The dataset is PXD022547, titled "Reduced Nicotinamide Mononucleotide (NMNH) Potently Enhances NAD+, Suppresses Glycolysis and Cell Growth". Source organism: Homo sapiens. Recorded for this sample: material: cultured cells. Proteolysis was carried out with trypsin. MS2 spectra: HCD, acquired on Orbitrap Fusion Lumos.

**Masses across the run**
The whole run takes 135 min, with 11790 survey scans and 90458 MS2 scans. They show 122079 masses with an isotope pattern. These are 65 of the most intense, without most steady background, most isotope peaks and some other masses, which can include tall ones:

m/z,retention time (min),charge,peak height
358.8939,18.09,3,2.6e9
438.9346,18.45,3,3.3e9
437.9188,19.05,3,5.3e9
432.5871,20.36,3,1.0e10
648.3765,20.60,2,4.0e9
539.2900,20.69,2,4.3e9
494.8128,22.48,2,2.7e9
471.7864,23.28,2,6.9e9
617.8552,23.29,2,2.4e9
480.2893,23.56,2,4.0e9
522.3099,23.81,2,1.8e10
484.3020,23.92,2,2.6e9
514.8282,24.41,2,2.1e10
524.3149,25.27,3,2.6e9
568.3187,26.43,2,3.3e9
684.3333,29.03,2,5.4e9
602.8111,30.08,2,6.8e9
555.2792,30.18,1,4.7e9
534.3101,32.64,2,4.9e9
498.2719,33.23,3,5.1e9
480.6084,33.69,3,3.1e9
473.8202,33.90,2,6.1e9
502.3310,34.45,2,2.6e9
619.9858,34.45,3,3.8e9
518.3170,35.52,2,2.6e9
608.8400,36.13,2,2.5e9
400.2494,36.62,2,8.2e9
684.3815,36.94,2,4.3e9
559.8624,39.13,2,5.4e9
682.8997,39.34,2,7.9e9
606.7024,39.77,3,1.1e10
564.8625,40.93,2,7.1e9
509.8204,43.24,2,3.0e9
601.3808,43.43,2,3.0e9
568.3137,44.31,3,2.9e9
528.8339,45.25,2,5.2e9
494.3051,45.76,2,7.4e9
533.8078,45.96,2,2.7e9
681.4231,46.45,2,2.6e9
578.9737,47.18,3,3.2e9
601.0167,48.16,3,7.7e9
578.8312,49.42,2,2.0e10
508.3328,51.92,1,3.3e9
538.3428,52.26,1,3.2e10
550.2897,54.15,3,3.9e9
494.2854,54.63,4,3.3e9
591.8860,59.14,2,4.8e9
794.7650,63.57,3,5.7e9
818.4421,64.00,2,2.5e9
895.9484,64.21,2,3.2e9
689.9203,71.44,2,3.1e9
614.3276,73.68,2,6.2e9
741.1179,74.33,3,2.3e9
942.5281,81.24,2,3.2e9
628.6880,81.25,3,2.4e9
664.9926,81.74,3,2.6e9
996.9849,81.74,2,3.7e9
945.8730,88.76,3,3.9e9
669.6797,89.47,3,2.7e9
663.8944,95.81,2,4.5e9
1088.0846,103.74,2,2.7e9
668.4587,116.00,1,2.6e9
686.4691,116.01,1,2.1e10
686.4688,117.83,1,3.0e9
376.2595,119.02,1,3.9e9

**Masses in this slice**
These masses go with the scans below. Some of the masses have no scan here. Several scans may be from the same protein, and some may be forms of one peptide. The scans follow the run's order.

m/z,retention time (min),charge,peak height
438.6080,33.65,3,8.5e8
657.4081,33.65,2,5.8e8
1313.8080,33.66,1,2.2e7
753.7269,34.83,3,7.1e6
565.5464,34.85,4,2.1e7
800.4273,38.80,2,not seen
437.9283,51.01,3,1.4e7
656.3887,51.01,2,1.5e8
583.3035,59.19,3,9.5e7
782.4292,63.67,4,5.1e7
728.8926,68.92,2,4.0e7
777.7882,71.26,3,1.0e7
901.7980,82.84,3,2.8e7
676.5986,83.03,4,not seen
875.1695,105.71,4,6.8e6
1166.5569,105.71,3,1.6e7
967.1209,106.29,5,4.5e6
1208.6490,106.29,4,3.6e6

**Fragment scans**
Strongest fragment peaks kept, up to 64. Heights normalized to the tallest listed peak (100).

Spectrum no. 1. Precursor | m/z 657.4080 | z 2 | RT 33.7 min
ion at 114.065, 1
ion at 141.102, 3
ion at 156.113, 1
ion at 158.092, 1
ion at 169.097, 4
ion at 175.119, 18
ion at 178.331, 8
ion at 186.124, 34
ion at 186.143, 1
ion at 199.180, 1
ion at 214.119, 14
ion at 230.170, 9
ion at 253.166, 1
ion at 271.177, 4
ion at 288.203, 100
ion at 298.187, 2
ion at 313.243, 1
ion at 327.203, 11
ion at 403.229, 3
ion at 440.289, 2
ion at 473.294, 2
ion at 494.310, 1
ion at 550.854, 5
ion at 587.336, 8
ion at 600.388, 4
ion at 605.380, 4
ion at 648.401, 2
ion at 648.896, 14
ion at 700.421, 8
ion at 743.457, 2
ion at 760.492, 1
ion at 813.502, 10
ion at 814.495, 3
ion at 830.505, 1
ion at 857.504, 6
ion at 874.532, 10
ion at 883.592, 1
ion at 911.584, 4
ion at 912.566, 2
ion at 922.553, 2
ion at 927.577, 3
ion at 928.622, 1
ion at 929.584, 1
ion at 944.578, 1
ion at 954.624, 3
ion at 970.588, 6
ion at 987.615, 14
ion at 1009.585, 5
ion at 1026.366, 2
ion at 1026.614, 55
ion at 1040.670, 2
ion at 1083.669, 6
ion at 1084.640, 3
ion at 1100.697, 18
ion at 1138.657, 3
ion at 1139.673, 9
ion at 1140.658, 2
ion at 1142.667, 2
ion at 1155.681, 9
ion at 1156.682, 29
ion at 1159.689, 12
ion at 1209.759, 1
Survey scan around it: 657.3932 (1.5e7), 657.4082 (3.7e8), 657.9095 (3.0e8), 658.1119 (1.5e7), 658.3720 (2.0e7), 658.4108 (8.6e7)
Assigned peaks: 175.12 y1 +R, 288.20 y2 +I, 403.23 y3 +D, 760.49 y4 +K[+229.1629], 874.53 y5 +N, 987.62 y6 +I, 494.31 y6++, 1100.70 y7 +L, 550.85 y7++, 600.39 y8++ +V, 214.12 b2 +NV, 327.20 b3 +L, 440.29 b4 +I, 911.58 b6 +NK[+229.1629], 1026.61 b7 +D, 158.09 y1-NH3, 271.18 y2-NH3, 743.46 y4-NH3, 857.50 y5-NH3, 970.59 y6-NH3, 1083.67 y7-NH3, 1009.59 b7-NH3, 186.12 a2, 883.59 a6, 648.40 precursor-H2O++, 648.90 precursor-NH3++, 473.29 int(K[+229.1629]D), 587.34 int(NK[+229.1629]D), 700.42 int(INK[+229.1629]D), 230.17 tag ion
Peptide call: NVLINK[+229.1629]DIR [confident, 99%]

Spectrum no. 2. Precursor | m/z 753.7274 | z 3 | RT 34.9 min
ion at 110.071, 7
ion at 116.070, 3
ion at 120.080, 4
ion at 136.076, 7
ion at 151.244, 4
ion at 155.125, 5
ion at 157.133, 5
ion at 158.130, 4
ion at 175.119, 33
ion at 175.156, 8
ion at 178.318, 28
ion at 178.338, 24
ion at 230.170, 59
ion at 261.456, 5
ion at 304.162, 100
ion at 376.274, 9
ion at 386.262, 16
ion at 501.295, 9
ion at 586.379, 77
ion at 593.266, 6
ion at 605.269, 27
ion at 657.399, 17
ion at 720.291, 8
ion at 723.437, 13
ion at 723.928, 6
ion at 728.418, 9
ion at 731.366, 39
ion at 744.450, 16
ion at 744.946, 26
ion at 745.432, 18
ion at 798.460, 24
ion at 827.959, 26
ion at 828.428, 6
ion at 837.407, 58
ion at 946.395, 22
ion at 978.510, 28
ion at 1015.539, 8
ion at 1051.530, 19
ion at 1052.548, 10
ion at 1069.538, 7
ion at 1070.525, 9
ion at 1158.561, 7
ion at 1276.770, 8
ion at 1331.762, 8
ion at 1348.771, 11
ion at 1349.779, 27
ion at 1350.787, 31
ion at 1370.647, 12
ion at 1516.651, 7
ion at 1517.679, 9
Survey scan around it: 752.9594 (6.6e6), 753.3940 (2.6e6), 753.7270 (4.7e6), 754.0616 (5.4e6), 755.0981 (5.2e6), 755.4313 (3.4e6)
Assigned peaks: 175.12 y1 +R, 304.16 y2 +E, 605.27 y4 +WD, 720.29 y5 +D, 946.40 y7 +PE, 731.37 y10++ +ASK[+229.1629], 837.41 y12++ +PD, 586.38 b3 +IK[+229.1629]D, 798.46 b5 +PD, 657.40 b8++ +ASK[+229.1629], 827.96 b11++ +PED, 978.51 b13++ +WD, 728.42 int(PDASK[+229.1629]), 230.17 tag ion
Peptide call: IK[+229.1629]DPDASK[+229.1629]PEDWDER [confident, 99%]

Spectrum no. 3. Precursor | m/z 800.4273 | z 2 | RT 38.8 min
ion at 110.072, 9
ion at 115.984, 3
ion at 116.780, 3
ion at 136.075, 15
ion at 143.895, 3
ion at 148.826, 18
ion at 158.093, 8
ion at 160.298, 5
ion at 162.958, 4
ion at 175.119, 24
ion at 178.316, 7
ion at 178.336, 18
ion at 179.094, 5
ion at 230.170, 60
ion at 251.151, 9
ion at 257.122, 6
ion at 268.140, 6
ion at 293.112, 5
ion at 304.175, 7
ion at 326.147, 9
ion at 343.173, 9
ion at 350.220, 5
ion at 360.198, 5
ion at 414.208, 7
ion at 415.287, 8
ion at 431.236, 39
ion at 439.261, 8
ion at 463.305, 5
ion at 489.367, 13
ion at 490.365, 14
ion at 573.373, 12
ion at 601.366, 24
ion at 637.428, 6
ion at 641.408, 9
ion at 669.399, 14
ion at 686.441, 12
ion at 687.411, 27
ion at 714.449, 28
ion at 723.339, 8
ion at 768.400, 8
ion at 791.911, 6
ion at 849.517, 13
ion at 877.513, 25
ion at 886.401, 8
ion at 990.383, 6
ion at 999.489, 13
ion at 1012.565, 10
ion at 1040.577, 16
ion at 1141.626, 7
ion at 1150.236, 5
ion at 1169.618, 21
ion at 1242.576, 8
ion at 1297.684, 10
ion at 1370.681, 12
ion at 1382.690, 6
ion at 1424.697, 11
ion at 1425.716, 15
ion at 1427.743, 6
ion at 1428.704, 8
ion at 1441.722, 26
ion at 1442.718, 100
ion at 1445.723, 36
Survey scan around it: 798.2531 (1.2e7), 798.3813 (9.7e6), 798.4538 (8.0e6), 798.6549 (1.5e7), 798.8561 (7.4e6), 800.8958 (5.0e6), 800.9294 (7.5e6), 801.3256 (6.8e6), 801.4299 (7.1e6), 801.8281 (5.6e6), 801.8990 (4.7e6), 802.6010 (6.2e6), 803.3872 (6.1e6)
Assigned peaks: -
Peptide call: unknown

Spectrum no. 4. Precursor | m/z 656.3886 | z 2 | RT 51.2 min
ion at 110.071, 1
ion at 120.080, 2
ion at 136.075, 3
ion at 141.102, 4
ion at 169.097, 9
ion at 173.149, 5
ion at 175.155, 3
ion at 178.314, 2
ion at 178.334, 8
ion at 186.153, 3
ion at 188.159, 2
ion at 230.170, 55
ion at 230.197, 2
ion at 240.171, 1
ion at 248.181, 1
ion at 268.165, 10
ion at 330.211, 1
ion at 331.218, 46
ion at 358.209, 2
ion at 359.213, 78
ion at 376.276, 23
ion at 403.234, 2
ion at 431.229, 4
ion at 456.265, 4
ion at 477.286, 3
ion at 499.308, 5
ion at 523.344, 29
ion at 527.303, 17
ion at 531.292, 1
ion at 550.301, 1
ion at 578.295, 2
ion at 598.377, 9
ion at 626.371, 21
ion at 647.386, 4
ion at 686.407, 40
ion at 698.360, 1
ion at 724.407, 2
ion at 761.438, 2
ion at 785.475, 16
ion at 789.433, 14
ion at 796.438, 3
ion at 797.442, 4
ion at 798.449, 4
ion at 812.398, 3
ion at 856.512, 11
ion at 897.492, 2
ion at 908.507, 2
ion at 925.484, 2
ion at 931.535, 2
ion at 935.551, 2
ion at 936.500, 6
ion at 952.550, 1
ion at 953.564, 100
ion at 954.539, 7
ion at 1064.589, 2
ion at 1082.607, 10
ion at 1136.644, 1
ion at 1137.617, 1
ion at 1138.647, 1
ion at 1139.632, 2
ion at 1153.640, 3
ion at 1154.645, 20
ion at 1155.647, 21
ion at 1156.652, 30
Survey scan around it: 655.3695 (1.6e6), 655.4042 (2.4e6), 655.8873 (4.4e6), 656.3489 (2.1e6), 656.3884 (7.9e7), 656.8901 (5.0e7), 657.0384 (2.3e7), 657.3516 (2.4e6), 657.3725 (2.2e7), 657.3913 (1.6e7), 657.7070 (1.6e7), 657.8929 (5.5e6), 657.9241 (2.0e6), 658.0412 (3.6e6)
Assigned peaks: 376.28 y1 +K[+229.1629], 523.34 y2 +F, 686.41 y3 +Y, 785.48 y4 +V, 856.51 y5 +A, 953.56 y6 +P, 477.29 y6++, 359.21 b1 +[+229.1629]-E, 456.27 b2 +P, 527.30 b3 +A, 626.37 b4 +V, 789.43 b5 +Y, 936.50 b6 +F, 331.22 a1, 499.31 a3, 598.38 a4, 761.44 a5, 908.51 a6, 647.39 precursor-H2O++, 141.10 int(PA-CO), 169.10 int(PA), 268.17 int(PAV), 431.23 int(PAVY), 578.30 int(PAVYF), 120.08 Imm-F, 136.08 Imm-Y, 230.17 tag ion
Peptide call: [+229.1629]-EPAVYFK[+229.1629] [confident, 99%]

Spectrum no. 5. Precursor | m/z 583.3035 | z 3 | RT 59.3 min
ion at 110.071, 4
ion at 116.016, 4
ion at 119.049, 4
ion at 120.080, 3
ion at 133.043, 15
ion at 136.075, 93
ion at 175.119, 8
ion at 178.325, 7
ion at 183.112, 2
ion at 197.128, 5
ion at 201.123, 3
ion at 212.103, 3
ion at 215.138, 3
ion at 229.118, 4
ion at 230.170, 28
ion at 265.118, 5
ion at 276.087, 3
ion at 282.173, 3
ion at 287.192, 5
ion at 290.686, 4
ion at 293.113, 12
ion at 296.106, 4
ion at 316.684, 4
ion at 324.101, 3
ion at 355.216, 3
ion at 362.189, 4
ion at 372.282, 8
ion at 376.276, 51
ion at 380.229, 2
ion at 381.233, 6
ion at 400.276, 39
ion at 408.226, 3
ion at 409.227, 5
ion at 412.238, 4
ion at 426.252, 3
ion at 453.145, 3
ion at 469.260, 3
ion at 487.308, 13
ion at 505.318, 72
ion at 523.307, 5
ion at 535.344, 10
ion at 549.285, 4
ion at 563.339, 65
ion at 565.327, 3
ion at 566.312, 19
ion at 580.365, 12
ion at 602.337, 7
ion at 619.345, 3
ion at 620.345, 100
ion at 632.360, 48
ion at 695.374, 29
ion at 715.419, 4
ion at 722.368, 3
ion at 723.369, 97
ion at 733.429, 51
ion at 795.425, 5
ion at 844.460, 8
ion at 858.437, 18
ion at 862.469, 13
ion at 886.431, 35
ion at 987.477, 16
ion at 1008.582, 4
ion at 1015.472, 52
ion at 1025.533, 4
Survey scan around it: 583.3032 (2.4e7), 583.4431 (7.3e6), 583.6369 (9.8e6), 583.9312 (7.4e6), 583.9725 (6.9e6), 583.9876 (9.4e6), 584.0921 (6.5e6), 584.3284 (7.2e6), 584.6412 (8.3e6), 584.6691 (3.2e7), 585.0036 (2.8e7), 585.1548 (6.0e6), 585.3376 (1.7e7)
Assigned peaks: -
Peptide call: unknown

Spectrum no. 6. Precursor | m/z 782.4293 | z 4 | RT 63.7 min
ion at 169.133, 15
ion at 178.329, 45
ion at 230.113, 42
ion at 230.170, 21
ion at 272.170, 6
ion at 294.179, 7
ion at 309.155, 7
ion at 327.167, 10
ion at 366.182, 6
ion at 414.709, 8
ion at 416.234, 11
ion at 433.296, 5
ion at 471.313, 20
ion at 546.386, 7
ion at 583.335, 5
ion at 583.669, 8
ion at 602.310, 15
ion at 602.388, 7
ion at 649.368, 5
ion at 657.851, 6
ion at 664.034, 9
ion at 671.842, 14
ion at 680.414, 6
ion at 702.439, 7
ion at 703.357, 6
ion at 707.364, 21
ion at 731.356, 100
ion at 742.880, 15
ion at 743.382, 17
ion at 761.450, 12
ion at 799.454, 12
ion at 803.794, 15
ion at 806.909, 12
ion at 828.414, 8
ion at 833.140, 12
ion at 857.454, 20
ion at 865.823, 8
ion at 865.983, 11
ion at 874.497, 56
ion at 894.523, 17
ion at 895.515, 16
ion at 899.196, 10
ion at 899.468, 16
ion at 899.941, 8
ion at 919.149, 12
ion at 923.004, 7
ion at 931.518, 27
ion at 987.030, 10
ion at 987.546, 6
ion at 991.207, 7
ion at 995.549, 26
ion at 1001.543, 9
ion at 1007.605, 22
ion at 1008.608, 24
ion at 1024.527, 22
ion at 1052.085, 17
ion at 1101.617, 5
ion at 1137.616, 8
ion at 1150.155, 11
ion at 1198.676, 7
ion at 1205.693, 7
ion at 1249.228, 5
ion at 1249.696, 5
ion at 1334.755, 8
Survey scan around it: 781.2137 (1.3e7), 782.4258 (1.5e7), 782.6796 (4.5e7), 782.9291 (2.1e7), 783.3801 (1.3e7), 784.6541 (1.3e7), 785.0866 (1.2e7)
Assigned peaks: 272.17 y2 +PR, 761.45 y8++, 874.50 y10++ +PE, 583.34 y10+++, 931.52 y11++ +N, 995.55 y12++ +Q, 664.03 y12+++, 1052.09 y13++ +I, 1101.62 y14++ +V, 1150.16 y15++ +P, 1198.68 y16++ +P, 799.45 y16+++, 416.23 b2 +[+229.1629]-GE, 602.31 b3 +W, 731.36 b4 +E, 828.41 b5 +P, 1024.53 b7 +PV, 1137.62 b8 +I, 865.98 y10-NH3++, 923.00 y11-NH3++, 987.03 y12-NH3++, 703.36 a4, 294.18 int(PPV), 649.37 int(PPVIQN), 230.17 tag ion, 583.67 y10+++ 13C
Peptide call: [+229.1629]-GEWEPPVIQNPEYK[+229.1629]GEWK[+229.1629]PR [confident, 99%]

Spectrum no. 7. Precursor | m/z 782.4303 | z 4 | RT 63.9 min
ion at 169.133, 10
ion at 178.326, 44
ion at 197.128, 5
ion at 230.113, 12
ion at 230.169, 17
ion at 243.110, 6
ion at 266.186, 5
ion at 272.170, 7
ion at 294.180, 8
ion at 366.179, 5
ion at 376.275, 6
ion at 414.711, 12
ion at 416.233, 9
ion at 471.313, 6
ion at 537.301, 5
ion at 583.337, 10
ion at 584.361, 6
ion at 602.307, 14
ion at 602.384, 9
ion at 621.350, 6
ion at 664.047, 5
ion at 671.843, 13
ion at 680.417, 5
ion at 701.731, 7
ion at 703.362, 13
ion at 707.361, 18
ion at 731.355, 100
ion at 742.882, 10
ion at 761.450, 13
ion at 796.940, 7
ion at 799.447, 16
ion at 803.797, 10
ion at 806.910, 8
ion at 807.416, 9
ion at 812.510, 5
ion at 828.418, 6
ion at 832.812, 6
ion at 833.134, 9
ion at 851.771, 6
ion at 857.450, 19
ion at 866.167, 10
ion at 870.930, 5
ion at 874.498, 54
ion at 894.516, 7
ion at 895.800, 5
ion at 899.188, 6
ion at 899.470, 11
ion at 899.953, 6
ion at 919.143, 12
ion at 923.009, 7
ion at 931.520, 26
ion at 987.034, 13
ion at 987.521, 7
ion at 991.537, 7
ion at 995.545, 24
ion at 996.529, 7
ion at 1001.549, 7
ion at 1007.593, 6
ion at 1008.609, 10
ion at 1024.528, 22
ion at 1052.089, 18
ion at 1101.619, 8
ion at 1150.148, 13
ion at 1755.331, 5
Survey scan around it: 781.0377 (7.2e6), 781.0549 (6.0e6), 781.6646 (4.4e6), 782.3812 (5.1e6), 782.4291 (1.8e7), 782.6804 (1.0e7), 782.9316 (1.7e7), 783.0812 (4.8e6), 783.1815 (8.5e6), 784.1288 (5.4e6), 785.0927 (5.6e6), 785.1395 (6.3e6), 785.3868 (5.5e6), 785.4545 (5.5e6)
The same precursor as scan 6 and at about the same time. Recurring here: that scan's y10++, y10+++, y11++, y12++, y13++, y14++, y15++ and y16+++.
Assigned peaks: 272.17 y2 +PR, 761.45 y8++, 874.50 y10++ +PE, 583.34 y10+++, 931.52 y11++ +N, 621.35 y11+++, 995.55 y12++ +Q, 1052.09 y13++ +I, 701.73 y13+++, 1101.62 y14++ +V, 1150.15 y15++ +P, 799.45 y16+++ +P, 416.23 b2 +[+229.1629]-GE, 602.31 b3 +W, 731.36 b4 +E, 828.42 b5 +P, 1024.53 b7 +PV, 923.01 y11-NH3++, 987.03 y12-NH3++, 703.36 a4, 996.53 a7, 169.13 int(PV-CO), 197.13 int(PV), 243.11 int(QN), 294.18 int(PPV), 230.17 tag ion
Peptide call: [+229.1629]-GEWEPPVIQNPEYK[+229.1629]GEWK[+229.1629]PR [confident, 99%]

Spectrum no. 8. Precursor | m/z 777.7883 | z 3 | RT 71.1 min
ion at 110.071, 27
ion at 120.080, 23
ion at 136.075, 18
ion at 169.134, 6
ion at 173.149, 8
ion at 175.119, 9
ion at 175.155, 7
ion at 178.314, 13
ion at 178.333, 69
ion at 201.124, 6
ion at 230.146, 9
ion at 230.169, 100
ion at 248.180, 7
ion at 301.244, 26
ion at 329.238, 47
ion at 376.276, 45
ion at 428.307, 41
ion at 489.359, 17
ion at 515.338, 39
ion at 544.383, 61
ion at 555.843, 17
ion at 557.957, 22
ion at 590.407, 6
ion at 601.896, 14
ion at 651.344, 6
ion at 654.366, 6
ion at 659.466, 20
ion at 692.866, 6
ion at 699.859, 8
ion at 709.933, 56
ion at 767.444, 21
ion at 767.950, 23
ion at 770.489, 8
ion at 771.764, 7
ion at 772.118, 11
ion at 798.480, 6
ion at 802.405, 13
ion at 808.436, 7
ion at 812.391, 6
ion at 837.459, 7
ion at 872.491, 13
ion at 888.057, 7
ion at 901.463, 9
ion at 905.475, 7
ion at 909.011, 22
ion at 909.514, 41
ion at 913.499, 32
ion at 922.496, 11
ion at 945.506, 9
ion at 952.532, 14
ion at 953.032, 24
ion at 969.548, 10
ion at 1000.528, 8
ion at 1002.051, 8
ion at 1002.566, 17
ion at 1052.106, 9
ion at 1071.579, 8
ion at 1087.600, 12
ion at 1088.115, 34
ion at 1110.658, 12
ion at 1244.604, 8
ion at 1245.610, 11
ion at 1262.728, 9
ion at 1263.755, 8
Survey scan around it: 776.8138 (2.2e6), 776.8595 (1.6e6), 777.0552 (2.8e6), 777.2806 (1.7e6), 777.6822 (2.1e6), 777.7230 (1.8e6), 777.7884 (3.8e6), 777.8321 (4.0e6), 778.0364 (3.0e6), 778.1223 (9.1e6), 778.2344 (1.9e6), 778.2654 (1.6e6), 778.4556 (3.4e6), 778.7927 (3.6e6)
Assigned peaks: 376.28 y1 +K[+229.1629], 489.36 y2 +I, 659.47 y4 +GL, 544.38 y6++ +AK[+229.1629], 601.90 y7++ +D, 709.93 y9++ +SE, 767.44 y10++ +N[+0.9840], 909.01 y12++ +PW, 952.53 y13++ +S, 329.24 b1 +[+229.1629]-V, 428.31 b2 +V, 515.34 b3 +S, 798.48 b5 +PW, 913.50 b6 +N[+0.9840], 1000.53 b7 +S, 1244.60 b9 +ED, 969.55 b14-H2O++, 301.24 a1, 772.12 precursor-NH3+++, 230.17 tag ion, 767.95 y10++ 13C, 909.51 y12++ 13C, 953.03 y13++ 13C, 1245.61 b9 13C
Peptide call: [+229.1629]-VVSPWN[+0.9840]SEDAK[+229.1629]GLIK[+229.1629] [confident, 99%]

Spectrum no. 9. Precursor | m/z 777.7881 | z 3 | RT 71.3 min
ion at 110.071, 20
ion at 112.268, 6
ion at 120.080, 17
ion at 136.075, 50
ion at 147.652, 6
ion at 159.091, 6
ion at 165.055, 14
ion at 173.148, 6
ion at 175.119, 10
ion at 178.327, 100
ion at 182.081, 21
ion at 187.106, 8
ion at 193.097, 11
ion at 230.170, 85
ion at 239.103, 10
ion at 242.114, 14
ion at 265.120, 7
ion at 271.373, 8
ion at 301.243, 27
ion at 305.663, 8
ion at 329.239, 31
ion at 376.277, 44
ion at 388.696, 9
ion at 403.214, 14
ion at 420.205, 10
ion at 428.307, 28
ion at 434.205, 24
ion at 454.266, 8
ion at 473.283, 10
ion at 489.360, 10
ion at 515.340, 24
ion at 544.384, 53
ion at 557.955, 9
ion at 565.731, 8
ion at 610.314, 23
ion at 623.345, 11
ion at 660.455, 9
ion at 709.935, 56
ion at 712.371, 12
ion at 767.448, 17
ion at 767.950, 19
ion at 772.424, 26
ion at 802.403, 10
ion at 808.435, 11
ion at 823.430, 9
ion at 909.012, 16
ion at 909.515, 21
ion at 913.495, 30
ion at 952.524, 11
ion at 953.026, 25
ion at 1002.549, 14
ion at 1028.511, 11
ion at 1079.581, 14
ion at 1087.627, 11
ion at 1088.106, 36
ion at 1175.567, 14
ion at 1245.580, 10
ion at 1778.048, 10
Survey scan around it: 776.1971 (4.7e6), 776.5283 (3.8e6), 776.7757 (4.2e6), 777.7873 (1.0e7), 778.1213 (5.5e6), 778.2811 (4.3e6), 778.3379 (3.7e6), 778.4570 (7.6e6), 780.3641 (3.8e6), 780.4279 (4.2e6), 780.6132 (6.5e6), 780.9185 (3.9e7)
Same precursor as scan 8 and at about the same time. The peaks in common include that scan's b6, y1, y2, y6++, y9++, y10++, y12++ and y13++.
Assigned peaks: 376.28 y1 +K[+229.1629], 489.36 y2 +I, 544.38 y6++, 709.94 y9++ +SED, 767.45 y10++ +N[+0.9840], 909.01 y12++ +PW, 952.52 y13++ +S, 329.24 b1 +[+229.1629]-V, 428.31 b2 +V, 515.34 b3 +S, 913.50 b6 +PWN[+0.9840], 301.24 a1, 159.09 Imm-W, 230.17 tag ion, 767.95 y10++ 13C, 909.52 y12++ 13C, 953.03 y13++ 13C
Peptide call: [+229.1629]-VVSPWN[+0.9840]SEDAK[+229.1629]GLIK[+229.1629] [confident, 99%]

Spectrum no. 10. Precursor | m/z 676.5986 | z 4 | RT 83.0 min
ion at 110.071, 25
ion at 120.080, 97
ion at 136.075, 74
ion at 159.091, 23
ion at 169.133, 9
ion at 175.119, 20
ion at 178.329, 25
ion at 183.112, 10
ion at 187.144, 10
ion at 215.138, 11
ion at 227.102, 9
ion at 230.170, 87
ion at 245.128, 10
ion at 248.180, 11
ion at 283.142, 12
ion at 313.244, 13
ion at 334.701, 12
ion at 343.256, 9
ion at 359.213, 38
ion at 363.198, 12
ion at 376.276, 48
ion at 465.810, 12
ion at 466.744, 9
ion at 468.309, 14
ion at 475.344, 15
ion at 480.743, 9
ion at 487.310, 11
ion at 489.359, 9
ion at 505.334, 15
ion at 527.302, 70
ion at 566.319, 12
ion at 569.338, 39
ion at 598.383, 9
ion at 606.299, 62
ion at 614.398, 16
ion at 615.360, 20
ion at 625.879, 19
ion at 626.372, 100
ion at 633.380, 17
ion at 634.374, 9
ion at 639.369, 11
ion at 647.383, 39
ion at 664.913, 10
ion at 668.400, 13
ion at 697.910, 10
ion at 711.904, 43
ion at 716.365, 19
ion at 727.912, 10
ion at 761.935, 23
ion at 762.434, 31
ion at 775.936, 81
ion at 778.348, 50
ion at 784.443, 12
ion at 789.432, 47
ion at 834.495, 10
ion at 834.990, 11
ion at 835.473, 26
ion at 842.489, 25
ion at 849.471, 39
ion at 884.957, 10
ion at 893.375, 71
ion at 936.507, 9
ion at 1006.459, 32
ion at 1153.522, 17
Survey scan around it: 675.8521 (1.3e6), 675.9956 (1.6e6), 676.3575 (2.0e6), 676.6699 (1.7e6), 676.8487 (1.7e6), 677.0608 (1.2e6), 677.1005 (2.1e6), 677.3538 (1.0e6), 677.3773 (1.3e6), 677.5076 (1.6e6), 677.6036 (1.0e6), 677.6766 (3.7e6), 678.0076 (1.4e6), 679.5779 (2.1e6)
Compared with scan 4, the neutral mass is about 1391.60 Da heavier. Shared peaks include scan 4's b1, b3, b4, b5 and b6.
Assigned peaks: 175.12 y1 +R, 363.20 y3 +TS, 606.30 y5 +GW, 778.35 y7 +GD, 893.38 y8 +D, 1006.46 y9 +L, 1153.52 y10 +F, 359.21 b1 +[+229.1629]-E, 527.30 b3 +PA, 626.37 b4 +V, 789.43 b5 +Y, 936.51 b6 +F, 647.38 b7++ +K[+229.1629], 711.90 b8++ +E, 775.94 b9++ +Q, 849.47 b10++ +F, 245.13 y2-NH3, 487.31 int(K[+229.1629]E), 505.33 int(FK[+229.1629]), 634.37 int(FK[+229.1629]E), 668.40 int(YFK[+229.1629]), 762.43 int(FK[+229.1629]EQ), 120.08 Imm-F, 136.08 Imm-Y, 159.09 Imm-W, 230.17 tag ion
Peptide call: [+229.1629]-EPAVYFK[+229.1629]EQFLDGDGWTSR [confident, 99%]

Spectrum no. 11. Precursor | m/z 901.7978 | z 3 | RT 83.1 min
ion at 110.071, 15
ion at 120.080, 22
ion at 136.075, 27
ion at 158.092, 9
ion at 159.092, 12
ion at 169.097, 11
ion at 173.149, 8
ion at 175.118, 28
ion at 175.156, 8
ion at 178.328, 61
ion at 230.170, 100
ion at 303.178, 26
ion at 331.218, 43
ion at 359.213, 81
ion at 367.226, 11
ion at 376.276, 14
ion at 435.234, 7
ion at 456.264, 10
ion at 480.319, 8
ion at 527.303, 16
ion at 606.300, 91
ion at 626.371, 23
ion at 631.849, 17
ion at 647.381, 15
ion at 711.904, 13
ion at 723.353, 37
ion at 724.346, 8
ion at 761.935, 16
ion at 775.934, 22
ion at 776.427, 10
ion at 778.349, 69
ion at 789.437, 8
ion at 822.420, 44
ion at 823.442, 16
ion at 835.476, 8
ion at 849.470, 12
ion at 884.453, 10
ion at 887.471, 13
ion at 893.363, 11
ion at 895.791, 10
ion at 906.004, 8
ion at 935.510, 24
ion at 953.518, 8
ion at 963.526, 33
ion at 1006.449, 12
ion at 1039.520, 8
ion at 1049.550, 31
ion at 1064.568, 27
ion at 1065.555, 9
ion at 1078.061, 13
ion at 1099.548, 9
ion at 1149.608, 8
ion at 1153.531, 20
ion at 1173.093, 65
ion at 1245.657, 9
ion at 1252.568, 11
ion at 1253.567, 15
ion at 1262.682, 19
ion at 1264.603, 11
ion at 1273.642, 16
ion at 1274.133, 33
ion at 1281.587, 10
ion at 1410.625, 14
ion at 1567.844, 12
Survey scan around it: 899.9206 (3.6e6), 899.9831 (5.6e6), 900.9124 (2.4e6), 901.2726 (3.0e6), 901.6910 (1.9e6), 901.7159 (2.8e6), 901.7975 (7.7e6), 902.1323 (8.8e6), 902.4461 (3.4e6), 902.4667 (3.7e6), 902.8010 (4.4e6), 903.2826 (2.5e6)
The same neutral mass as scan 10, at another charge and at about the same time. Recurring here: that scan's b8++, b9++, b10++, y1, y5, y7, y9 and y10.
Assigned peaks: 175.12 y1 +R, 606.30 y5, 778.35 y7 +GD, 1006.45 y9 +LD, 1153.53 y10 +F, 1281.59 y11 +Q, 1410.63 y12 +E, 884.45 y13++ +K[+229.1629], 1039.52 y15++ +YF, 1173.09 y18++ +PAV, 359.21 b1 +[+229.1629]-E, 456.26 b2 +P, 527.30 b3 +A, 626.37 b4 +V, 789.44 b5 +Y, 647.38 b7++ +FK[+229.1629], 711.90 b8++ +E, 775.93 b9++ +Q, 849.47 b10++ +F, 906.00 b11++ +L, 963.53 b12++ +D, 1049.55 b14++ +GD, 1078.06 b15++ +G, 158.09 y1-NH3, 331.22 a1, 895.79 precursor-H2O+++, 169.10 int(PA), 120.08 Imm-F, 136.08 Imm-Y, 159.09 Imm-W, 230.17 tag ion
Peptide call: [+229.1629]-EPAVYFK[+229.1629]EQFLDGDGWTSR [confident, 99%]

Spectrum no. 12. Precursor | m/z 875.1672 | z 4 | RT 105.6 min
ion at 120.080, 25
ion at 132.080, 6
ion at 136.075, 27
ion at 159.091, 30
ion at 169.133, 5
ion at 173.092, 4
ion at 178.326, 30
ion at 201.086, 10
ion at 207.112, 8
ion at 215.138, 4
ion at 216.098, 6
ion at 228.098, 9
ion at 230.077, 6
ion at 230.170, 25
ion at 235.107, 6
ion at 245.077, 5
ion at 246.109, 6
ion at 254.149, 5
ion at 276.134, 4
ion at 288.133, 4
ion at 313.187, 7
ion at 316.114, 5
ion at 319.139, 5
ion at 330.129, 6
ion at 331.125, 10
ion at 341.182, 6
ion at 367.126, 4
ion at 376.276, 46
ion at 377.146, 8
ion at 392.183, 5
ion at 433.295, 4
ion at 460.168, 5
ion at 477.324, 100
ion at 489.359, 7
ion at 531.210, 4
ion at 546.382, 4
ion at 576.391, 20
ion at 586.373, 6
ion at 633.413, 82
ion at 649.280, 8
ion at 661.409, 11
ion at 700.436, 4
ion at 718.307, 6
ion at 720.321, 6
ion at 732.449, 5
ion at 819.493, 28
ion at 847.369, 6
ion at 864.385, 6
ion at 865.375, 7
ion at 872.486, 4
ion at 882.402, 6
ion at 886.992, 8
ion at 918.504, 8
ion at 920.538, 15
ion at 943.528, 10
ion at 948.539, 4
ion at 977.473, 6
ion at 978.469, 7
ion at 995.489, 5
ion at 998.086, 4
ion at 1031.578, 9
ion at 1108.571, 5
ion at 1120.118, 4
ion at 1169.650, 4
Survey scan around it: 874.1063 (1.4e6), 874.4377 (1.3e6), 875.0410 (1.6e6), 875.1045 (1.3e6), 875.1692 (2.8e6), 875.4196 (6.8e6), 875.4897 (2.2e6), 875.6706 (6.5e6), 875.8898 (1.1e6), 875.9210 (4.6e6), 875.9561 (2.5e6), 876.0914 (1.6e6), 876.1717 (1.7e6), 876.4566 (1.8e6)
Assigned peaks: 376.28 y1 +K[+229.1629], 477.32 y2 +T, 576.39 y3 +V, 633.41 y4 +G, 819.49 y5 +W, 920.54 y6 +T, 246.11 b3 +SGT, 882.40 b8, 995.49 b9 +L, 1108.57 b10 +I, 1031.58 y7-H2O, 228.10 b3-H2O, 341.18 b4-H2O, 718.31 b7-NH3, 864.39 b8-H2O, 865.38 b8-NH3, 977.47 b9-H2O, 173.09 int(EA-CO), 201.09 int(EA), 207.11 int(AY-CO), 215.14 int(TI), 216.10 int(TN), 230.08 int(DN), 235.11 int(AY), 245.08 int(DE), 288.13 int(TW), 316.11 int(DEA), 319.14 int(FGN), 330.13 int(AEE), 331.13 int(TND), 377.15 int(FDN), 460.17 int(TNDE), 120.08 Imm-F, 136.08 Imm-Y, 159.09 Imm-W, 230.17 tag ion, 978.47 b9-H2O 13C
Peptide call: SGTIFDNFLITNDEAYAEEFGNETWGVTK[+229.1629] [probable, 90%]

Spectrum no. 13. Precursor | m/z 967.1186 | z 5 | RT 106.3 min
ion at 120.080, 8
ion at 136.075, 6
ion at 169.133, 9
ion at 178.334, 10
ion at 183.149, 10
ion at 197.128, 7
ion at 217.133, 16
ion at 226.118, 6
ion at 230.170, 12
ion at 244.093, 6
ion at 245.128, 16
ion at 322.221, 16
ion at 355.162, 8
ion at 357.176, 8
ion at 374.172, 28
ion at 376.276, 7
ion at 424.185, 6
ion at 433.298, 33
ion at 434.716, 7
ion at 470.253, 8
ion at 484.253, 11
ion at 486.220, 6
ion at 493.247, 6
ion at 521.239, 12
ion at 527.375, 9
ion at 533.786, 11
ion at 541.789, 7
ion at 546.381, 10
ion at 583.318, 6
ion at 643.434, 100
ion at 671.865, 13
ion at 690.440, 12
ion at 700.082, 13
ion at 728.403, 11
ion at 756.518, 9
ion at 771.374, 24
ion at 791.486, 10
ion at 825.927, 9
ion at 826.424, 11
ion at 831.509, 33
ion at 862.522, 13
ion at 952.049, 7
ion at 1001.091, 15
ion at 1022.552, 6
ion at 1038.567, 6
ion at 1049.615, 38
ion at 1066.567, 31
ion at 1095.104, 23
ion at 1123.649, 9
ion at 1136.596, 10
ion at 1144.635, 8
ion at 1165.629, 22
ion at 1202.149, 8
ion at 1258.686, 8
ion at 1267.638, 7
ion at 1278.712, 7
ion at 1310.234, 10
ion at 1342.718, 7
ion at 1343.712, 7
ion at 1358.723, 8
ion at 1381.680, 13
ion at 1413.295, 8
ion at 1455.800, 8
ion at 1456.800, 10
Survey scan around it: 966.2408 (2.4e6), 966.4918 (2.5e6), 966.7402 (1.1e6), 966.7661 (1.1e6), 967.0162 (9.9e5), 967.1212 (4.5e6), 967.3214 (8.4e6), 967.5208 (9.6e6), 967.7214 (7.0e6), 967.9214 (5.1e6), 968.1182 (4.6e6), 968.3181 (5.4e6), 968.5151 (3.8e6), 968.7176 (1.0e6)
Assigned peaks: 376.28 y1 +K[+229.1629], 433.30 y2 +G, 546.38 y3 +I, 643.43 y4 +P, 322.22 y4++, 756.52 y5 +I, 1001.09 y14++, 1049.62 y15++ +P, 700.08 y15+++, 771.37 b7, 434.72 b8++ +P, 484.25 b9++ +V, 1066.57 b10 +V, 533.79 b10++, 1165.63 b11 +V, 583.32 b11++, 1278.71 b12 +L, 825.93 b15++ +ENE, 1038.57 a10, 169.13 int(PV-CO), 197.13 int(PV), 217.13 int(PF-CO), 244.09 int(EN), 245.13 int(PF), 357.18 int(LEN), 374.17 int(ELM), 424.19 int(FEF), 486.22 int(LENE), 521.24 int(PFEF), 120.08 Imm-F, 136.08 Imm-Y, 230.17 tag ion, 826.42 b15++ 13C
Peptide call: SAIRDNNPVVVLENELMYGVPFEFPPEAQSK[+229.1629]DFLIPIGK[+229.1629] [probable, 90%]

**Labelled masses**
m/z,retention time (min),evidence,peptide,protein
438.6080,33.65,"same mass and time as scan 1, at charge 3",NVLINK[+229.1629]DIR,CALR
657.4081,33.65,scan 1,NVLINK[+229.1629]DIR,CALR
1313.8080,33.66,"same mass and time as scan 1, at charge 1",NVLINK[+229.1629]DIR,CALR
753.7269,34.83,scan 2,IK[+229.1629]DPDASK[+229.1629]PEDWDER,CALR
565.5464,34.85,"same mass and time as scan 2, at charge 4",IK[+229.1629]DPDASK[+229.1629]PEDWDER,CALR
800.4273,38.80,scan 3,unknown,-
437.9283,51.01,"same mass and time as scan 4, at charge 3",[+229.1629]-EPAVYFK[+229.1629],CALR
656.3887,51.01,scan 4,[+229.1629]-EPAVYFK[+229.1629],CALR
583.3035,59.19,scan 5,unknown,-
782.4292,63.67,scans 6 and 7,[+229.1629]-GEWEPPVIQNPEYK[+229.1629]GEWK[+229.1629]PR,CALR
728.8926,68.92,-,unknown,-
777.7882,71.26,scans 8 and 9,[+229.1629]-VVSPWN[+0.9840]SEDAK[+229.1629]GLIK[+229.1629],PDHB
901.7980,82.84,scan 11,[+229.1629]-EPAVYFK[+229.1629]EQFLDGDGWTSR,CALR
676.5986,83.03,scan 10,[+229.1629]-EPAVYFK[+229.1629]EQFLDGDGWTSR,CALR
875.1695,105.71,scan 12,SGTIFDNFLITNDEAYAEEFGNETWGVTK[+229.1629],CALR
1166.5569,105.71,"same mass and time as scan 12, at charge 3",SGTIFDNFLITNDEAYAEEFGNETWGVTK[+229.1629],CALR
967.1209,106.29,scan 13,SAIRDNNPVVVLENELMYGVPFEFPPEAQSK[+229.1629]DFLIPIGK[+229.1629],PDHB
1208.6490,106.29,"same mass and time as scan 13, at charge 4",SAIRDNNPVVVLENELMYGVPFEFPPEAQSK[+229.1629]DFLIPIGK[+229.1629],PDHB

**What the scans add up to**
- Scans 1, 2, 4, 6, 7, 10, 11 and 12: 6 peptides of Calreticulin (CALR, P27797). These scans cover residues 18-36, 154-162, 208-222, 259-278 and 323-351 of its 417 residues.
- Scans 8, 9 and 13: 2 peptides of Pyruvate dehydrogenase E1 component subunit beta, mitochondrial (PDHB, P11177). These scans cover residues 174-227 of its 359 residues.